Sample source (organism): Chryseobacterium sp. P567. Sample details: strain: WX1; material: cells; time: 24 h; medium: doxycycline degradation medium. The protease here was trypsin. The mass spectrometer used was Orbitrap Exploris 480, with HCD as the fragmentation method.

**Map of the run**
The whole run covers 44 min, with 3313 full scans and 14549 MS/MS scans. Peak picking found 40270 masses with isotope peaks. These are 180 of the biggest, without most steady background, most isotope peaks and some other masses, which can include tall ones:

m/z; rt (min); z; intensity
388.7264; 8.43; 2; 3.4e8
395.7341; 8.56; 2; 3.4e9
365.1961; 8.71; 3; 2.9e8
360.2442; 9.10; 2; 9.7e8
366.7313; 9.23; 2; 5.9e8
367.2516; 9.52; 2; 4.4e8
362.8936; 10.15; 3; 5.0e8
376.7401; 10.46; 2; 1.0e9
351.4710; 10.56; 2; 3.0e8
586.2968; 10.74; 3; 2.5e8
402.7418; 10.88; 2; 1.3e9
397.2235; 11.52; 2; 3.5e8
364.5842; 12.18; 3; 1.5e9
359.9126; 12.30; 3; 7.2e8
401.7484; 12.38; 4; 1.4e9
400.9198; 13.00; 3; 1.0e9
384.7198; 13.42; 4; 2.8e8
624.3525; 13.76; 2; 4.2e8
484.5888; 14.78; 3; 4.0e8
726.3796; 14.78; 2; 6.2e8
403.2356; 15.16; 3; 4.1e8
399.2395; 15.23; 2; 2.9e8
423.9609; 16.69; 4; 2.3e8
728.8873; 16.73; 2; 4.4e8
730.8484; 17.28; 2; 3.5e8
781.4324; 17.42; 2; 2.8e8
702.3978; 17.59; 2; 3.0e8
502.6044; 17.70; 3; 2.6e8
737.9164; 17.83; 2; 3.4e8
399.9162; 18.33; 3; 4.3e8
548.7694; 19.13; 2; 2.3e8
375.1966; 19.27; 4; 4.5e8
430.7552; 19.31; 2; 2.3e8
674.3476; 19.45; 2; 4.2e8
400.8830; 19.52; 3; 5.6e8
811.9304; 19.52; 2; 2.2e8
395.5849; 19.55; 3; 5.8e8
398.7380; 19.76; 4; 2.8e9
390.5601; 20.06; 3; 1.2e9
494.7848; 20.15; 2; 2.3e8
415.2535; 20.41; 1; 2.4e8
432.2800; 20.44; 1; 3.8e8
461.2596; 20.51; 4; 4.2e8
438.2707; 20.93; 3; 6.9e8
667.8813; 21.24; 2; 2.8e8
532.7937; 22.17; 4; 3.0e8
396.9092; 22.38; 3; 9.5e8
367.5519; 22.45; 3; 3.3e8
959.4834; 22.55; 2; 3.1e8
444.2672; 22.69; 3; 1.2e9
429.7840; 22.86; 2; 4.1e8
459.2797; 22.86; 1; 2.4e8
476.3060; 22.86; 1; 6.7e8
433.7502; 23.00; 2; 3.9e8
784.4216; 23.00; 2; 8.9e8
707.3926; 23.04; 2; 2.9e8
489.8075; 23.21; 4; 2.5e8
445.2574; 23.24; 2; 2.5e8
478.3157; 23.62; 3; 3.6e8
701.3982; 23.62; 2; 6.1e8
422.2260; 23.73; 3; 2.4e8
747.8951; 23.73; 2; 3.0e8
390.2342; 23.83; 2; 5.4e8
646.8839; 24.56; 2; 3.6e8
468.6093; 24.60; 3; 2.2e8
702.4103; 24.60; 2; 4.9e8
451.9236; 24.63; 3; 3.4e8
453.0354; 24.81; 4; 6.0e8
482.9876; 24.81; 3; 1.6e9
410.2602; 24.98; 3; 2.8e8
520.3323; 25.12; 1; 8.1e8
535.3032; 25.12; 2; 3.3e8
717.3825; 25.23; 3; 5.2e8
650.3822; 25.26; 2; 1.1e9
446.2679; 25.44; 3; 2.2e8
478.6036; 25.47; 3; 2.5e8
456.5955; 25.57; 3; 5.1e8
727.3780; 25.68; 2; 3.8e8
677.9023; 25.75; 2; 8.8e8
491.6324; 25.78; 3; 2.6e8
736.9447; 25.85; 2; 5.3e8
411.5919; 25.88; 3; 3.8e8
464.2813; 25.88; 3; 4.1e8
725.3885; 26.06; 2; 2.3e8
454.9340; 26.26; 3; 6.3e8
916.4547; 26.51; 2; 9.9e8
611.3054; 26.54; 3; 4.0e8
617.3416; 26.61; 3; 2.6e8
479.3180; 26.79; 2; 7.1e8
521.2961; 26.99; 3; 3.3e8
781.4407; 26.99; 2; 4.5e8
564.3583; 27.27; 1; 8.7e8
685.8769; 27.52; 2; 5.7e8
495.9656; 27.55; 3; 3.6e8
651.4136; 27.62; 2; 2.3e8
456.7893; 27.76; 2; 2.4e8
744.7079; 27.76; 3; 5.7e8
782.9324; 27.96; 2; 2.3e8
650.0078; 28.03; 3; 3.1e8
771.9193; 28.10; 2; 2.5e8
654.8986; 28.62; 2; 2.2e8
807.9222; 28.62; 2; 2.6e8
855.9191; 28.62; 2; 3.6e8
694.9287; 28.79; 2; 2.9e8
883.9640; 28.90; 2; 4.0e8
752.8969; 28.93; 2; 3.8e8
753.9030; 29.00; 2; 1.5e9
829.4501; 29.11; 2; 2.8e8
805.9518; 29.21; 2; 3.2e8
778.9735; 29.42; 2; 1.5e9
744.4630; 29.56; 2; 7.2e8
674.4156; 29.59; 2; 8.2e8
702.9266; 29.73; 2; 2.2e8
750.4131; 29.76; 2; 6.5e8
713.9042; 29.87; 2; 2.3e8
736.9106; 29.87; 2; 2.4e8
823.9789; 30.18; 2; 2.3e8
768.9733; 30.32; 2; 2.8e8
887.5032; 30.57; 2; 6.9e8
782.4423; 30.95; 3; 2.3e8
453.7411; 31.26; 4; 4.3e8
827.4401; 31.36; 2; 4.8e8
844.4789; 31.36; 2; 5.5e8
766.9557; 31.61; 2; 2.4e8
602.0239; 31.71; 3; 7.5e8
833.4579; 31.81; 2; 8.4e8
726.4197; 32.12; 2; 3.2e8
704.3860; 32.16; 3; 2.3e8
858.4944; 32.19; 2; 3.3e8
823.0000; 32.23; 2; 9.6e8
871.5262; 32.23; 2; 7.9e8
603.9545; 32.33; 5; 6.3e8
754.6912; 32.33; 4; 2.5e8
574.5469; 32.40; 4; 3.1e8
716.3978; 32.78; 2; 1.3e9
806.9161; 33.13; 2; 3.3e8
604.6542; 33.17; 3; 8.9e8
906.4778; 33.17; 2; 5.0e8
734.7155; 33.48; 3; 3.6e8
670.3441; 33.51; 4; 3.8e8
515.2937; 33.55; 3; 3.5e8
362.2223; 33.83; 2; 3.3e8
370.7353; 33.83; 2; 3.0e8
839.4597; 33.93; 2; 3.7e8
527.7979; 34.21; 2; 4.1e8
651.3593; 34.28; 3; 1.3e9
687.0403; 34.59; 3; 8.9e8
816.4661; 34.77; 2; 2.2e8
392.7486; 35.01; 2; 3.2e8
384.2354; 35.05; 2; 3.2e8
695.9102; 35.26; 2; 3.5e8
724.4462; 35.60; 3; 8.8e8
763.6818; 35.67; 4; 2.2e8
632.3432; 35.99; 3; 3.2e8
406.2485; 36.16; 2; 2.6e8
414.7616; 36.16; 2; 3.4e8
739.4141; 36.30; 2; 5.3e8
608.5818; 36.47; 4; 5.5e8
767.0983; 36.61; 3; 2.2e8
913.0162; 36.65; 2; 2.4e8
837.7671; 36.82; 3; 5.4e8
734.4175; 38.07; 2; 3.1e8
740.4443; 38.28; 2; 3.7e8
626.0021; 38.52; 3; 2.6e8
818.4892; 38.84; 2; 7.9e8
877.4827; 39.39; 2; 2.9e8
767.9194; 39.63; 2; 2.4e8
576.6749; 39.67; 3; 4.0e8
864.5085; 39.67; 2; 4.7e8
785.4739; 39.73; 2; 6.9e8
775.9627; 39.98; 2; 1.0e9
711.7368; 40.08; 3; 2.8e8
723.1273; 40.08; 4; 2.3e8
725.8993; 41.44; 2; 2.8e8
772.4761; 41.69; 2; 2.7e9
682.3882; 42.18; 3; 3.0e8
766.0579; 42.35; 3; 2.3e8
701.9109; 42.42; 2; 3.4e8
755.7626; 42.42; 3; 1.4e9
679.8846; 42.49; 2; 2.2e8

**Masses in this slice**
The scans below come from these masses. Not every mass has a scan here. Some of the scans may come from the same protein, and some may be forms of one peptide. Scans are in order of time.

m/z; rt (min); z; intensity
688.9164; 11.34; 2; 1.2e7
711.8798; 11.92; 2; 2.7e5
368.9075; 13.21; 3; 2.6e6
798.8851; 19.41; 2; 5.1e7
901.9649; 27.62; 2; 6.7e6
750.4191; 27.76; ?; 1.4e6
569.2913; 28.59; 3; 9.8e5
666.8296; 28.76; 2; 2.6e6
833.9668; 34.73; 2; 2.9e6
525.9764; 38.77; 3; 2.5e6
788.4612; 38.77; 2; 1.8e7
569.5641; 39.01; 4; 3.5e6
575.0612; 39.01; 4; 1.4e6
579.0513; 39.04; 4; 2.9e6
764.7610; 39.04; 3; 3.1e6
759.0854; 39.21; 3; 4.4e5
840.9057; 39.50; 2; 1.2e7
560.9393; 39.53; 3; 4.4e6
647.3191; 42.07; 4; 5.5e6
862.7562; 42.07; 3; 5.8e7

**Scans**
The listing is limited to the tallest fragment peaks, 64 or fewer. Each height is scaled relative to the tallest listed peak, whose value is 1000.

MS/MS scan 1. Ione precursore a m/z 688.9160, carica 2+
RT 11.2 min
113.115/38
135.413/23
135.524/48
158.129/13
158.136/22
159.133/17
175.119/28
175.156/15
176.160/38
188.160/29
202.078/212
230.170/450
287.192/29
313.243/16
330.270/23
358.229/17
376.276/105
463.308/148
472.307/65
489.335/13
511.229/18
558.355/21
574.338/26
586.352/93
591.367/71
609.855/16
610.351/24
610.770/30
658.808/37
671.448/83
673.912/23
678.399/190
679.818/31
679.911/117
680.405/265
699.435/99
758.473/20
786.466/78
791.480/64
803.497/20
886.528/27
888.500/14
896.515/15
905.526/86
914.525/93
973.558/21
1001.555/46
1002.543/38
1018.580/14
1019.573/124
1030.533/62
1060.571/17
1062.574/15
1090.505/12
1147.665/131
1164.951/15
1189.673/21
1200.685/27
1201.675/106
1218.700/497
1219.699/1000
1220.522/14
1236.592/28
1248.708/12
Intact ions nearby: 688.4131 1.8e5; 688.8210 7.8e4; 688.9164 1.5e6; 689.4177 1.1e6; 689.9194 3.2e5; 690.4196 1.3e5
Hits:
1. K[TMT6plex]NNLSQSK[TMT6plex]: low
2. [TMT6plex]-KNNLSQSK[TMT6plex]: very low
The doubt is over which residue is modified.
Source protein: Large ribosomal subunit protein bL21 (rplU, A0A411DPG2, Chryseobacterium indologenes)
Assignments (top candidate): y1 = 376.276, y2 = 463.308, y3 = 591.367, y4 = 678.399, y5 = 791.480, y6 = 905.526, y7 = 1019.573, b2 = 472.307, b3 = 586.352, b4 = 699.435, b5 = 786.466, b6 = 914.525, b7 = 1001.555, y3-NH3 = 574.338, y6-NH3 = 888.500, y7-NH3 = 1002.543, b6-H2O = 896.515, a1 = 330.270, a3 = 558.355, a5 = 758.473, a6 = 886.528, a7 = 973.558, prec-H2O 2+ = 679.911, prec-NH3 2+ = 680.405, intact tag = 230.170

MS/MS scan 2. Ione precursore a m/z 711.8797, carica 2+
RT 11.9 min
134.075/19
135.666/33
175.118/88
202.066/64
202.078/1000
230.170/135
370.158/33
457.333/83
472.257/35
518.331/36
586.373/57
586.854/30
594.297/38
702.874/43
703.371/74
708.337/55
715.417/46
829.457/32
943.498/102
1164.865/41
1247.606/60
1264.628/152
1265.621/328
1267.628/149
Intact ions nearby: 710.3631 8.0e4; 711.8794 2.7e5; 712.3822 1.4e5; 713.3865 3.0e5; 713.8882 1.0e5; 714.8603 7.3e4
Hits:
1. K[TMT6plex]VEENNFGTR: high
2. [TMT6plex]-KVEENNFGTR: very low
The doubt is over which residue is modified.
Source protein: Protein translocase subunit SecA (secA, A0A411DSH7, Chryseobacterium indologenes)
Assignments (top candidate): y1 = 175.118, y5 = 594.297, y6 = 708.337, b2 = 457.333, b3 = 586.373, b4 = 715.417, b5 = 829.457, b6 = 943.498, b6 2+ = 472.257, prec-H2O 2+ = 702.874, prec-NH3 2+ = 703.371, intact tag = 230.170

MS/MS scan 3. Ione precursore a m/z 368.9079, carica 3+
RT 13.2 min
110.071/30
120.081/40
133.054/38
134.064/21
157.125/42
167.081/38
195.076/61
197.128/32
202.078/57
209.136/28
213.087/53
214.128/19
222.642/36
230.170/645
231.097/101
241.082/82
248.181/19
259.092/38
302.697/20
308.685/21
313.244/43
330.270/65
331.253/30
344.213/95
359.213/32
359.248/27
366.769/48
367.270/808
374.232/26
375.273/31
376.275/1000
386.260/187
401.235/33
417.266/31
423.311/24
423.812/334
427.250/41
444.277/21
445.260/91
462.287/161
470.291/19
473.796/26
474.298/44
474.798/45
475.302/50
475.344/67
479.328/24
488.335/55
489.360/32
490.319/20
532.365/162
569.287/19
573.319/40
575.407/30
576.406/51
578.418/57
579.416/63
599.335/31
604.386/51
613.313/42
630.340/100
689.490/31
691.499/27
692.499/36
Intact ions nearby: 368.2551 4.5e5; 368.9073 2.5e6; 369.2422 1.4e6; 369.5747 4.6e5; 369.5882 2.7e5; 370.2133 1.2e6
Hits:
1. FRIQALK[TMT6plex]: high
Source protein: ATP-binding protein (EU348_08260, A0A411DLJ6, Chryseobacterium indologenes)
Assignments: y1 = 376.275, y2 = 489.360, y6 2+ = 479.328, b3 = 417.266, b3 2+ = 209.136, b5 2+ = 308.685, y1-NH3 = 359.248, b5-NH3 = 599.335, immonium F = 120.081, intact tag = 230.170

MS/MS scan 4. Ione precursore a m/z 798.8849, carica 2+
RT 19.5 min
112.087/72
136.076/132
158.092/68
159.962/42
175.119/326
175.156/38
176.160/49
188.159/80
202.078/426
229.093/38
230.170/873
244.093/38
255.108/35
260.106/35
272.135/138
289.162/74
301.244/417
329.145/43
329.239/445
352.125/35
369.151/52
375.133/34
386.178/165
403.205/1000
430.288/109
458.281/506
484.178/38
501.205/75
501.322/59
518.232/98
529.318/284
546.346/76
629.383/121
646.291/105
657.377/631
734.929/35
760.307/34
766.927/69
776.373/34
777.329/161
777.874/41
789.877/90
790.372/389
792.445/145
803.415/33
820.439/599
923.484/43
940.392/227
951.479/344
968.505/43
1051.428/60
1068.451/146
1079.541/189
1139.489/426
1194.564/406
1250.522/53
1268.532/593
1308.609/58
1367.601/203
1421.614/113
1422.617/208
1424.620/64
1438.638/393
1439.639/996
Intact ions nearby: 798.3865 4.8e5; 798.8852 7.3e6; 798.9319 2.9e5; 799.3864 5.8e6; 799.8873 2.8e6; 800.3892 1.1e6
Hits:
1. [TMT6plex]-VEAQYMQDNNR: very high
Source protein: Protein translocase subunit SecA (secA, A0A411DSH7, Chryseobacterium indologenes)
Assignments: y1 = 175.119, y2 = 289.162, y3 = 403.205, y4 = 518.232, y5 = 646.291, y6 = 777.329, y7 = 940.392, y8 = 1068.451, y9 = 1139.489, y10 = 1268.532, b1 = 329.239, b2 = 458.281, b3 = 529.318, b4 = 657.377, b5 = 820.439, b6 = 951.479, b7 = 1079.541, b8 = 1194.564, b9 = 1308.609, y1-NH3 = 158.092, y2-NH3 = 272.135, y3-NH3 = 386.178, y4-NH3 = 501.205, y6-NH3 = 760.307, y8-NH3 = 1051.428, y10-H2O = 1250.522, b5-NH3 = 803.415, a1 = 301.244, a2 = 430.288, a3 = 501.322, a4 = 629.383, a5 = 792.445, a6 = 923.484, prec-H2O 2+ = 789.877, prec-NH3 2+ = 790.372, int(NN) = 229.093, int(QD) = 244.093, int(MQ) = 260.106, int(EAQ) = 329.145, int(MQD) = 375.133, immonium R-NH3 = 112.087, immonium Y = 136.076, intact tag = 230.170

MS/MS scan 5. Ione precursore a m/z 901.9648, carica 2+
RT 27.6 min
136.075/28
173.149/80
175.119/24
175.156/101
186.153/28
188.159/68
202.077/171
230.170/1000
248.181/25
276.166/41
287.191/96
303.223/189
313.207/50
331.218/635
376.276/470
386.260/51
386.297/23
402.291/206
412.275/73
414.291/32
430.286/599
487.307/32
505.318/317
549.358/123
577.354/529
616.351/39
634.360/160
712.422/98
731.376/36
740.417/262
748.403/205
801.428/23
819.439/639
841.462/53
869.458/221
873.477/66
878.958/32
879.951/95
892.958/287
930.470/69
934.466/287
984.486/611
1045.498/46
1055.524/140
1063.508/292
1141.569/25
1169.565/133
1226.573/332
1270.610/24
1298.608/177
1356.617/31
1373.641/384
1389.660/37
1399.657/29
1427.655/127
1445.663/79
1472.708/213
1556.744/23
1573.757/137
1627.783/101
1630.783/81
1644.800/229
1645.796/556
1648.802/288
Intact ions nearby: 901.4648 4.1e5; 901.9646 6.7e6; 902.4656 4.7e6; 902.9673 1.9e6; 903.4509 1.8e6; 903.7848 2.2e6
Hits:
1. [TMT6plex]-TVFYEDANEEK[TMT6plex]: very high
Source protein: Uncharacterized protein (EU348_21050, A0A411DT24, Chryseobacterium indologenes)
Assignments: y1 = 376.276, y2 = 505.318, y3 = 634.360, y4 = 748.403, y5 = 819.439, y6 = 934.466, y7 = 1063.508, y8 = 1226.573, y9 = 1373.641, y10 = 1472.708, b1 = 331.218, b2 = 430.286, b3 = 577.354, b4 = 740.417, b5 = 869.458, b6 = 984.486, b7 = 1055.524, b8 = 1169.565, b9 = 1298.608, b10 = 1427.655, y2-H2O = 487.307, y3-H2O = 616.351, y4-NH3 = 731.376, y5-H2O = 801.428, y7-H2O = 1045.498, y9-NH3 = 1356.617, b2-H2O = 412.275, a1 = 303.223, a2 = 402.291, a3 = 549.358, a4 = 712.422, a5 = 841.462, a8 = 1141.569, a9 = 1270.610, a10 = 1399.657, prec-H2O 2+ = 892.958, immonium Y = 136.075, intact tag = 230.170

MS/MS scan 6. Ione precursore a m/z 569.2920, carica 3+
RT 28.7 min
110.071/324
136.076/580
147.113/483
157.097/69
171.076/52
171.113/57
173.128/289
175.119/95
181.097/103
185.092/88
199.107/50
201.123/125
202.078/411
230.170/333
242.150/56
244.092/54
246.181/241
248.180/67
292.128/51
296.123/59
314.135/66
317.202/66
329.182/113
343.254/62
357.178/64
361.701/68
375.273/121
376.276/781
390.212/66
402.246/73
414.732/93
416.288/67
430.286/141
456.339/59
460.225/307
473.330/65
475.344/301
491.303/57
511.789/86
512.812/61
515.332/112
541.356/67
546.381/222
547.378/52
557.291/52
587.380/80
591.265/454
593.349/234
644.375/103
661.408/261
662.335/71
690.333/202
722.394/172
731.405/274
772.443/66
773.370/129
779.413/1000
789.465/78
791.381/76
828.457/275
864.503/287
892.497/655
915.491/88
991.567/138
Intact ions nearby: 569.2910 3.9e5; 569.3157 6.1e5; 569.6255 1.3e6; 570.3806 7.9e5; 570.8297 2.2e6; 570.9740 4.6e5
Hits:
1. [TMT6plex]-DN[Deamidated]MVTSPSELVQR: very high
Source protein: Protein translocase subunit SecA (secA, A0A411DSH7, Chryseobacterium indologenes)
Assignments: y1 = 175.119, y3 = 402.246, y4 = 515.332, y5 = 644.375, y6 = 731.405, y7 = 828.457, y7 2+ = 414.732, y8 = 915.491, b2 = 460.225, b3 = 591.265, b4 = 690.333, b5 = 791.381, b5-H2O = 773.370, a1 = 317.202, a4 = 662.335, int(PSE-H2O) = 296.123, int(PSE) = 314.135, intact tag = 230.170

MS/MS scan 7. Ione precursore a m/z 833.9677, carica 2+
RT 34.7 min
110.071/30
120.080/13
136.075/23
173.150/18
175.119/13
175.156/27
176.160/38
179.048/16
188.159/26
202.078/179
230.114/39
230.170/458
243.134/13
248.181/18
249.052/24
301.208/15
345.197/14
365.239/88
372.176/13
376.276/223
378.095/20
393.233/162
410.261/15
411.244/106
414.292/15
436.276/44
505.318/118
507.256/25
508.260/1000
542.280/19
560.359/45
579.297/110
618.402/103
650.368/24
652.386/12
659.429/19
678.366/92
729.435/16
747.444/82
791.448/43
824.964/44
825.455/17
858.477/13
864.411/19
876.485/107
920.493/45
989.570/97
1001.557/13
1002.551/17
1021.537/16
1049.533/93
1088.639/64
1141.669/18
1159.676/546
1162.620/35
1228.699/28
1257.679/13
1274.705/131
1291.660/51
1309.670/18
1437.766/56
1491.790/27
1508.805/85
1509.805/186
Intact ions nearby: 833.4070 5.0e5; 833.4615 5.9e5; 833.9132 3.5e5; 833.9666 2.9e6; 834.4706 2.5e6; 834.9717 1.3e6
Hits:
1. [TMT6plex]-YN[Deamidated]AVIEEIEK[TMT6plex]: very high
Source protein: Protein translocase subunit SecA (secA, A0A411DSH7, Chryseobacterium indologenes)
Assignments: y1 = 376.276, y2 = 505.318, y3 = 618.402, y4 = 747.444, y5 = 876.485, y6 = 989.570, y7 = 1088.639, y8 = 1159.676, y9 = 1274.705, b1 = 393.233, b2 = 508.260, b3 = 579.297, b4 = 678.366, b5 = 791.448, b6 = 920.493, b7 = 1049.533, b8 = 1162.620, b9 = 1291.660, y4-H2O = 729.435, y5-H2O = 858.477, y8-H2O = 1141.669, y9-NH3 = 1257.679, a1 = 365.239, a4 = 650.368, a7 = 1021.537, prec-H2O 2+ = 824.964, prec-NH3 2+ = 825.455, int(IE) = 243.134, int(IEE) = 372.176, immonium Y = 136.075, intact tag = 230.170

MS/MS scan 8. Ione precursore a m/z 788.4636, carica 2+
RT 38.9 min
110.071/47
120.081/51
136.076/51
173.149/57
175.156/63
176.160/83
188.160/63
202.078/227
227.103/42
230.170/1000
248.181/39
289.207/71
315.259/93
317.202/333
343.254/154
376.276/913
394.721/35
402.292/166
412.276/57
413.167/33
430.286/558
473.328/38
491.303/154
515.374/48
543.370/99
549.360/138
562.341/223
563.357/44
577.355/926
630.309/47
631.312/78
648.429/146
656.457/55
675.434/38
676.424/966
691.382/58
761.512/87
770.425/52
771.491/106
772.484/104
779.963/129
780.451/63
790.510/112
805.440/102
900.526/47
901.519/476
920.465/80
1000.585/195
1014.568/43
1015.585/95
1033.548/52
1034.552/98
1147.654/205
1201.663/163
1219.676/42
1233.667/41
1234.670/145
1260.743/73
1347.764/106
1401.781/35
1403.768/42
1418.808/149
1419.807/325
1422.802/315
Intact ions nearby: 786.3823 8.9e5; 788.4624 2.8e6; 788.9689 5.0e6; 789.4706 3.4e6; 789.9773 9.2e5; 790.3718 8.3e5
Hits:
1. [TMT6plex]-LSIIDENWK[TMT6plex]: very high
Source protein: Protein translocase subunit SecA (secA, A0A411DSH7, Chryseobacterium indologenes)
Assignments: y1 = 376.276, y4 = 805.440, y5 = 920.465, y6 = 1033.548, y8 = 1233.667, b1 = 343.254, b2 = 430.286, b3 = 543.370, b4 = 656.457, b6 = 900.526, b7 = 1014.568, b2-H2O = 412.276, a1 = 315.259, a2 = 402.292, a3 = 515.374, intact tag = 230.170

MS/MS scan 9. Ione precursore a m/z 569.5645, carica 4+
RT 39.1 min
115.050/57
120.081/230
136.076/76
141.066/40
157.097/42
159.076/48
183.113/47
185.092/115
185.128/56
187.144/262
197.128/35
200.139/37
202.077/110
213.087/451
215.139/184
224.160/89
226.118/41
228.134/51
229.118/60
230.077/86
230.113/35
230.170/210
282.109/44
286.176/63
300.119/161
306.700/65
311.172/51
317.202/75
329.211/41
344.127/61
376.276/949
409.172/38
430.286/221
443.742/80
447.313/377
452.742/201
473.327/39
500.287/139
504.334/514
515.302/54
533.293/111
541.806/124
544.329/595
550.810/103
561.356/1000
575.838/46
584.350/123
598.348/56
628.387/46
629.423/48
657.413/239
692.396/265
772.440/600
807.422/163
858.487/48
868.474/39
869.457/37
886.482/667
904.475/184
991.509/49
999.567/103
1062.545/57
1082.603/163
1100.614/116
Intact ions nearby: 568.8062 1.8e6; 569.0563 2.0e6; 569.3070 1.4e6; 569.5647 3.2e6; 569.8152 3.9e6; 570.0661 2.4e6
Hits:
1. [TMT6plex]-SLNLDNLTIASPDMGGAK[TMT6plex]: very high
Source protein: ribose-phosphate diphosphokinase (EU348_18170, A0A411DRL4, Chryseobacterium indologenes)
Assignments: y1 = 376.276, y2 = 447.313, y2 2+ = 224.160, y3 = 504.334, y4 = 561.356, y5 = 692.396, y6 = 807.422, y7 = 904.475, y7 2+ = 452.742, y8 = 991.509, y9 = 1062.545, b1 = 317.202, b2 = 430.286, b3 = 544.329, b4 = 657.413, b5 = 772.440, b6 = 886.482, b7 = 999.567, b8 = 1100.614, b6-H2O = 868.474, b6-NH3 = 869.457, b8-H2O = 1082.603, a6 = 858.487, int(GG) = 115.050, int(AS-H2O) = 141.066, int(SP-CO) = 157.097, int(AS) = 159.076, int(SP) = 185.092, int(IA) = 185.128, int(LT-CO) = 187.144, int(LT-H2O) = 197.128, int(LN-CO) = 200.139, int(PD) = 213.087, int(LT) = 215.139, int(LN) = 228.134, int(LD) = 229.118, int(DN) = 230.077, int(SPD-H2O) = 282.109, int(TIA) = 286.176, int(SPD) = 300.119, int(PDM) = 344.127, intact tag = 230.170

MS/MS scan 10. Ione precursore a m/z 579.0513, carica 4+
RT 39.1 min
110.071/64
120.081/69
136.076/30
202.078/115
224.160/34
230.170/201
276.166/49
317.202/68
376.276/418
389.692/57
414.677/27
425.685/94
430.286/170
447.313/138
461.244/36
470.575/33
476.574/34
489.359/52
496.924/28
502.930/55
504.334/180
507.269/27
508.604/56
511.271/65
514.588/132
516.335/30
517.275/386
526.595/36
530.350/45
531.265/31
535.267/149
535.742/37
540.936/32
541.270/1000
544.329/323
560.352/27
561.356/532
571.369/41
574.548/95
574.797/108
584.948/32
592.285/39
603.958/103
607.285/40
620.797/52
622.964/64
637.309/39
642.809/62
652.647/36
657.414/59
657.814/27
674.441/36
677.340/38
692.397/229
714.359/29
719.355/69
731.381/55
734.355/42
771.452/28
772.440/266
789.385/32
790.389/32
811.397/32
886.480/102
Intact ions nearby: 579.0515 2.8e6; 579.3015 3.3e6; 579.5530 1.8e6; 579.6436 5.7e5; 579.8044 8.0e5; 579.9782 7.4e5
Against scan 9, the neutral mass is about 37.95 Da heavier. Shared peaks include that scan's b5, b6, y1, y2, y2 2+, y3, y4 and y5.
Hits:
1. [TMT6plex]-SLNLDNLTIASPDMGGAK[TMT6plex] with a calcium ion in place of two protons (+37.947 Da); the site is not settled: high
Source protein: ribose-phosphate diphosphokinase (EU348_18170, A0A411DRL4, Chryseobacterium indologenes)
Assignments: y1 = 376.276, y2 = 447.313, y2 2+ = 224.160, y3 = 504.334, y4 = 561.356, y5 = 692.397, y11 2+ = 657.814, y12 2+ = 714.359, b1 = 317.202, b2 = 430.286, b3 = 544.329, b4 = 657.414, b5 = 772.440, b6 = 886.480, y6-NH3 2+ = 414.677, a3 = 516.335, prec-H2O 4+ = 574.548, prec-NH3 4+ = 574.797, intact tag = 230.170

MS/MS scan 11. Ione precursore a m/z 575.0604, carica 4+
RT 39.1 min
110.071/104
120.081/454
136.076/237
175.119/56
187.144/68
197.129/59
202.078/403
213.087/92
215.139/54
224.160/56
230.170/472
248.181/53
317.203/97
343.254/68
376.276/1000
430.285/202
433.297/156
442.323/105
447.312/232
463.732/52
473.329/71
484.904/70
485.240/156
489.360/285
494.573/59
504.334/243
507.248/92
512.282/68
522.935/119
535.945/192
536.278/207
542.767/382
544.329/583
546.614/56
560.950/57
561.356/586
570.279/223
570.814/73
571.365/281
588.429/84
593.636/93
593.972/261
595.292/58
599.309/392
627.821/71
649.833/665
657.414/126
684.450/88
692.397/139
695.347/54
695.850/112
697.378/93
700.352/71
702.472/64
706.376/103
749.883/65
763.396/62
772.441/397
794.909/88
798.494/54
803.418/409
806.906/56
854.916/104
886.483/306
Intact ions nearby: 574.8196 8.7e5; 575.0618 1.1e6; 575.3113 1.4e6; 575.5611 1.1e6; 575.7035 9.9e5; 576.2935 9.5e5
Relative to scan 9, the neutral mass is about 21.98 Da heavier. The peaks in common include scan 9's b5, b6, y1, y2, y2 2+, y3, y4 and y5. Moved by the same mass, divided by the ion's charge: scan 9's y7 2+ to 463.732.
Hits:
1. [TMT6plex]-SLNLDNLTIASPDMGGAK[TMT6plex] with a sodium ion in place of a proton (+21.982 Da) (unlocalised): high
Source protein: ribose-phosphate diphosphokinase (EU348_18170, A0A411DRL4, Chryseobacterium indologenes)
Assignments: y1 = 376.276, y2 = 447.312, y2 2+ = 224.160, y3 = 504.334, y4 = 561.356, y5 = 692.397, y7 2+ = 463.732, y8 2+ = 507.248, y9 2+ = 542.767, y10 2+ = 599.309, y11 2+ = 649.833, y12 2+ = 706.376, y13 2+ = 763.396, b1 = 317.203, b2 = 430.285, b3 = 544.329, b4 = 657.414, b5 = 772.441, b6 = 886.483, int(LT-CO) = 187.144, int(LT-H2O) = 197.129, int(LT) = 215.139, intact tag = 230.170

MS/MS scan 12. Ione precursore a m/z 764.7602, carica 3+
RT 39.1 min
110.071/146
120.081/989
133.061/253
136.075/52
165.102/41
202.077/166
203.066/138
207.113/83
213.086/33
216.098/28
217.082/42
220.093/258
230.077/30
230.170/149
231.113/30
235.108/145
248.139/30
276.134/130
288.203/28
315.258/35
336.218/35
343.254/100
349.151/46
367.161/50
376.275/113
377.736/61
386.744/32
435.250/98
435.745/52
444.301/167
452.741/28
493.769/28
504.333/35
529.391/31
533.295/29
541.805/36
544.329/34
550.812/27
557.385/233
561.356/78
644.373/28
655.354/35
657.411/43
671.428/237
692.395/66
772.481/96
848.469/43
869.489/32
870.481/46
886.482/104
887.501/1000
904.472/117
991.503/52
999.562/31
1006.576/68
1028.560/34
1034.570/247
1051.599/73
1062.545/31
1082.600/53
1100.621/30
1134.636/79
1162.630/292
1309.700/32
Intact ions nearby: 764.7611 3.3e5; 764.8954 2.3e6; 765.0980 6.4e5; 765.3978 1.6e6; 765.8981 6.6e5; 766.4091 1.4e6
Hits:
1. [TMT6plex]-SLNLEDLTIASPDMGGAK[TMT6plex] selected as M+2: high
Source protein: a variant or close relative of ribose-phosphate diphosphokinase (EU348_18170, A0A411DRL4, Chryseobacterium indologenes)
Assignments: y1 = 376.275, y3 = 504.333, y4 = 561.356, y5 = 692.395, y7 = 904.472, y7 2+ = 452.741, y8 = 991.503, y9 = 1062.545, b3 = 544.329, b4 = 657.411, intact tag = 230.170

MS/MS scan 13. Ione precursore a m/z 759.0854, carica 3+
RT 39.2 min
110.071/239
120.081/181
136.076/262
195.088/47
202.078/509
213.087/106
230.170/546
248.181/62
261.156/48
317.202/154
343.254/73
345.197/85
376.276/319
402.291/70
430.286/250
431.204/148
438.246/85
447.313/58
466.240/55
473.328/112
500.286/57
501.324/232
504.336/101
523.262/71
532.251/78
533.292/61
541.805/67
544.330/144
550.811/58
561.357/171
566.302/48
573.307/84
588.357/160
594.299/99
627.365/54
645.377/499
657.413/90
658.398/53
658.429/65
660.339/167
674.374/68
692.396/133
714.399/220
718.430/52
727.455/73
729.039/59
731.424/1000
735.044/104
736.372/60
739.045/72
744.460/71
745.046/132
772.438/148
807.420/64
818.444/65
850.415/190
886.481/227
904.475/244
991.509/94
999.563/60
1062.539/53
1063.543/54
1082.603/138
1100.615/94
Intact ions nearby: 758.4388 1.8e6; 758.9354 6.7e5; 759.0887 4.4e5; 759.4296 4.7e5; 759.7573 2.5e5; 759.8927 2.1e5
The same neutral mass as scan 9, at another charge and at about the same time. Shared peaks include that scan's y2, y3, y4, y5, y6, y7, y8 and y9.
Hits:
1. [TMT6plex]-SLNLDNLTIASPDMGGAK[TMT6plex]: very high
Source protein: ribose-phosphate diphosphokinase (EU348_18170, A0A411DRL4, Chryseobacterium indologenes)
Assignments: y1 = 376.276, y2 = 447.313, y3 = 504.336, y4 = 561.357, y5 = 692.396, y6 = 807.420, y7 = 904.475, y8 = 991.509, y9 = 1062.539, b1 = 317.202, b2 = 430.286, b3 = 544.330, b4 = 657.413, b5 = 772.438, b6 = 886.481, b7 = 999.563, b8 = 1100.615, y9-NH3 2+ = 523.262, b8-H2O = 1082.603, a2 = 402.291, intact tag = 230.170, y9 isotope = 1063.543

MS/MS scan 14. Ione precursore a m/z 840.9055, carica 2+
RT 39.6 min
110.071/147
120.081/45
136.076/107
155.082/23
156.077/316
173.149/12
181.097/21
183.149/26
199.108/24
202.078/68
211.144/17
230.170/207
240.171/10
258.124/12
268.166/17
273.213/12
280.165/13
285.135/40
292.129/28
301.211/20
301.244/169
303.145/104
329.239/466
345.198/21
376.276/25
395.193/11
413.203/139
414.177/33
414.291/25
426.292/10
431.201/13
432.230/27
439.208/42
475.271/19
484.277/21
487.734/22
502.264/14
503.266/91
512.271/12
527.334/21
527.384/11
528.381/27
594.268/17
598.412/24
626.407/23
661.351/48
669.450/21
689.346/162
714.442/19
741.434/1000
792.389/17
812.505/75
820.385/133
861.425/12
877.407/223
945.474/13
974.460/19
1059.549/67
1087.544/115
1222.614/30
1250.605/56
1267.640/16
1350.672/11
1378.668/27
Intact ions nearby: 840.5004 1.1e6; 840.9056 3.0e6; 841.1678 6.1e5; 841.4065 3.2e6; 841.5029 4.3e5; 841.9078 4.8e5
Hits:
1. [TMT6plex]-DSAWMGPLYQFH: very high
Source protein: Protein translocase subunit SecA (secA, A0A411DSH7, Chryseobacterium indologenes)
Assignments: y1 = 156.077, y2 = 303.145, y3 = 431.201, y4 = 594.268, y7 = 861.425, b1 = 345.198, b2 = 432.230, b3 = 503.266, b4 = 689.346, b5 = 820.385, b6 = 877.407, b7 = 974.460, b8 = 1087.544, b9 = 1250.605, b10 = 1378.668, y2-H2O = 285.135, y3-NH3 = 414.177, a3 = 475.271, a4 = 661.351, a5 = 792.389, a8 = 1059.549, a9 = 1222.614, a10 = 1350.672, int(GPL) = 268.166, int(PLYQ) = 502.264, immonium H = 110.071, immonium F = 120.081, immonium Y = 136.076, intact tag = 230.170

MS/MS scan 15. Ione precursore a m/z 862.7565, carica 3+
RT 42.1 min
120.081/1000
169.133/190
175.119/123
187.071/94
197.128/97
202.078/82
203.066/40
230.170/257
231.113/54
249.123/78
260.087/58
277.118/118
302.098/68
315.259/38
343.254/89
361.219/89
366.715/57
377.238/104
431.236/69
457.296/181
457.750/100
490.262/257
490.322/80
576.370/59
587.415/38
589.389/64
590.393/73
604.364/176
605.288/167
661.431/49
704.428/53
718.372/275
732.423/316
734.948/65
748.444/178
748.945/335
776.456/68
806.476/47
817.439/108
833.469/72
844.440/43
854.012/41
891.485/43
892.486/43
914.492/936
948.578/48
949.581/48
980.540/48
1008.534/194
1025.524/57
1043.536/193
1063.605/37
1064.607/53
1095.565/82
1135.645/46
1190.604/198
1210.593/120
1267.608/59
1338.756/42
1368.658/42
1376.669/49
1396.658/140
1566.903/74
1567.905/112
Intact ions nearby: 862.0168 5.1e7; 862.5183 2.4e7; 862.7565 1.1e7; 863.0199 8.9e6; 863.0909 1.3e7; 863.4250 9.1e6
Hits:
1. [TMT6plex]-INFQEFSDGEFEPVLDESVR: very high
Source protein: ribose-phosphate diphosphokinase (EU348_18170, A0A411DRL4, Chryseobacterium indologenes)
Assignments: y1 = 175.119, y3 = 361.219, y4 = 490.262, y5 = 605.288, y6 = 718.372, y7 = 817.439, y8 = 914.492, y8 2+ = 457.750, y9 = 1043.536, y10 = 1190.604, y12 = 1376.669, b1 = 343.254, b2 = 457.296, b3 = 604.364, b4 = 732.423, b6 = 1008.534, b7 = 1095.565, b8 = 1210.593, b9 = 1267.608, b10 = 1396.658, y9-H2O = 1025.524, b5-NH3 = 844.440, a1 = 315.259, a3 = 576.370, a4 = 704.428, a6 = 980.540, a10 = 1368.658, int(PV-CO) = 169.133, int(GE) = 187.071, int(PV) = 197.128, int(SD) = 203.066, int(EF-CO) = 249.123, int(SDG) = 260.087, int(EF) = 277.118, int(DGE) = 302.098, immonium F = 120.081, intact tag = 230.170

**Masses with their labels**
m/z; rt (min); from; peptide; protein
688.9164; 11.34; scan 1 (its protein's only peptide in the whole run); K[TMT6plex]NNLSQSK[TMT6plex] (site uncertain); rplU (rests on one peptide)
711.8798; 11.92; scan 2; K[TMT6plex]VEENNFGTR (site uncertain); secA
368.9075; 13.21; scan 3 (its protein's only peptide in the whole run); FRIQALK[TMT6plex]; ATP-binding protein (A0A411DLJ6) (rests on one peptide)
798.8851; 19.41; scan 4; [TMT6plex]-VEAQYMQDNNR; secA
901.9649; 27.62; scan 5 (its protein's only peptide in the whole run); [TMT6plex]-TVFYEDANEEK[TMT6plex]; Uncharacterized protein (A0A411DT24) (rests on one peptide)
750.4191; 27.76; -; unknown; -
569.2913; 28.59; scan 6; [TMT6plex]-DN[Deamidated]MVTSPSELVQR; secA
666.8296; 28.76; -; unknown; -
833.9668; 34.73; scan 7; [TMT6plex]-YN[Deamidated]AVIEEIEK[TMT6plex]; secA
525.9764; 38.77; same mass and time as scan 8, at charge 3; [TMT6plex]-LSIIDENWK[TMT6plex]; secA
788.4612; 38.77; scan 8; [TMT6plex]-LSIIDENWK[TMT6plex]; secA
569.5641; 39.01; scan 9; [TMT6plex]-SLNLDNLTIASPDMGGAK[TMT6plex]; ribose-phosphate diphosphokinase (A0A411DRL4)
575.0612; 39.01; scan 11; [TMT6plex]-SLNLDNLTIASPDMGGAK[TMT6plex], carrying a sodium ion in place of a proton (+21.982 Da) at an undetermined site; ribose-phosphate diphosphokinase (A0A411DRL4)
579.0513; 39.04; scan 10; [TMT6plex]-SLNLDNLTIASPDMGGAK[TMT6plex] with a calcium ion in place of two protons (+37.947 Da) (unlocalised); ribose-phosphate diphosphokinase (A0A411DRL4)
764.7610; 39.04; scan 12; [TMT6plex]-SLNLEDLTIASPDMGGAK[TMT6plex] selected as M+2; a variant or close relative of ribose-phosphate diphosphokinase (A0A411DRL4)
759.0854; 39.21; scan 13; [TMT6plex]-SLNLDNLTIASPDMGGAK[TMT6plex]; ribose-phosphate diphosphokinase (A0A411DRL4)
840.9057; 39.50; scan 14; [TMT6plex]-DSAWMGPLYQFH; secA
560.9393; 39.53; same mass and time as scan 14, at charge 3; [TMT6plex]-DSAWMGPLYQFH; secA
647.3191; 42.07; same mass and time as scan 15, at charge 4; [TMT6plex]-INFQEFSDGEFEPVLDESVR; ribose-phosphate diphosphokinase (A0A411DRL4)
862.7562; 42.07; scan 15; [TMT6plex]-INFQEFSDGEFEPVLDESVR; ribose-phosphate diphosphokinase (A0A411DRL4)

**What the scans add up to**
- Scans 2, 4, 6, 7, 8 and 14: 6 peptides of Protein translocase subunit SecA (secA, A0A411DSH7, Chryseobacterium indologenes). These scans cover residues 230-241, 281-293, 399-409, 617-626, 786-795 and 959-967 of its 1024 residues.
- Scans 9, 10, 11, 12, 13 and 15: 3 peptides of ribose-phosphate diphosphokinase (EU348_18170, A0A411DRL4, Chryseobacterium indologenes) or of its close relatives.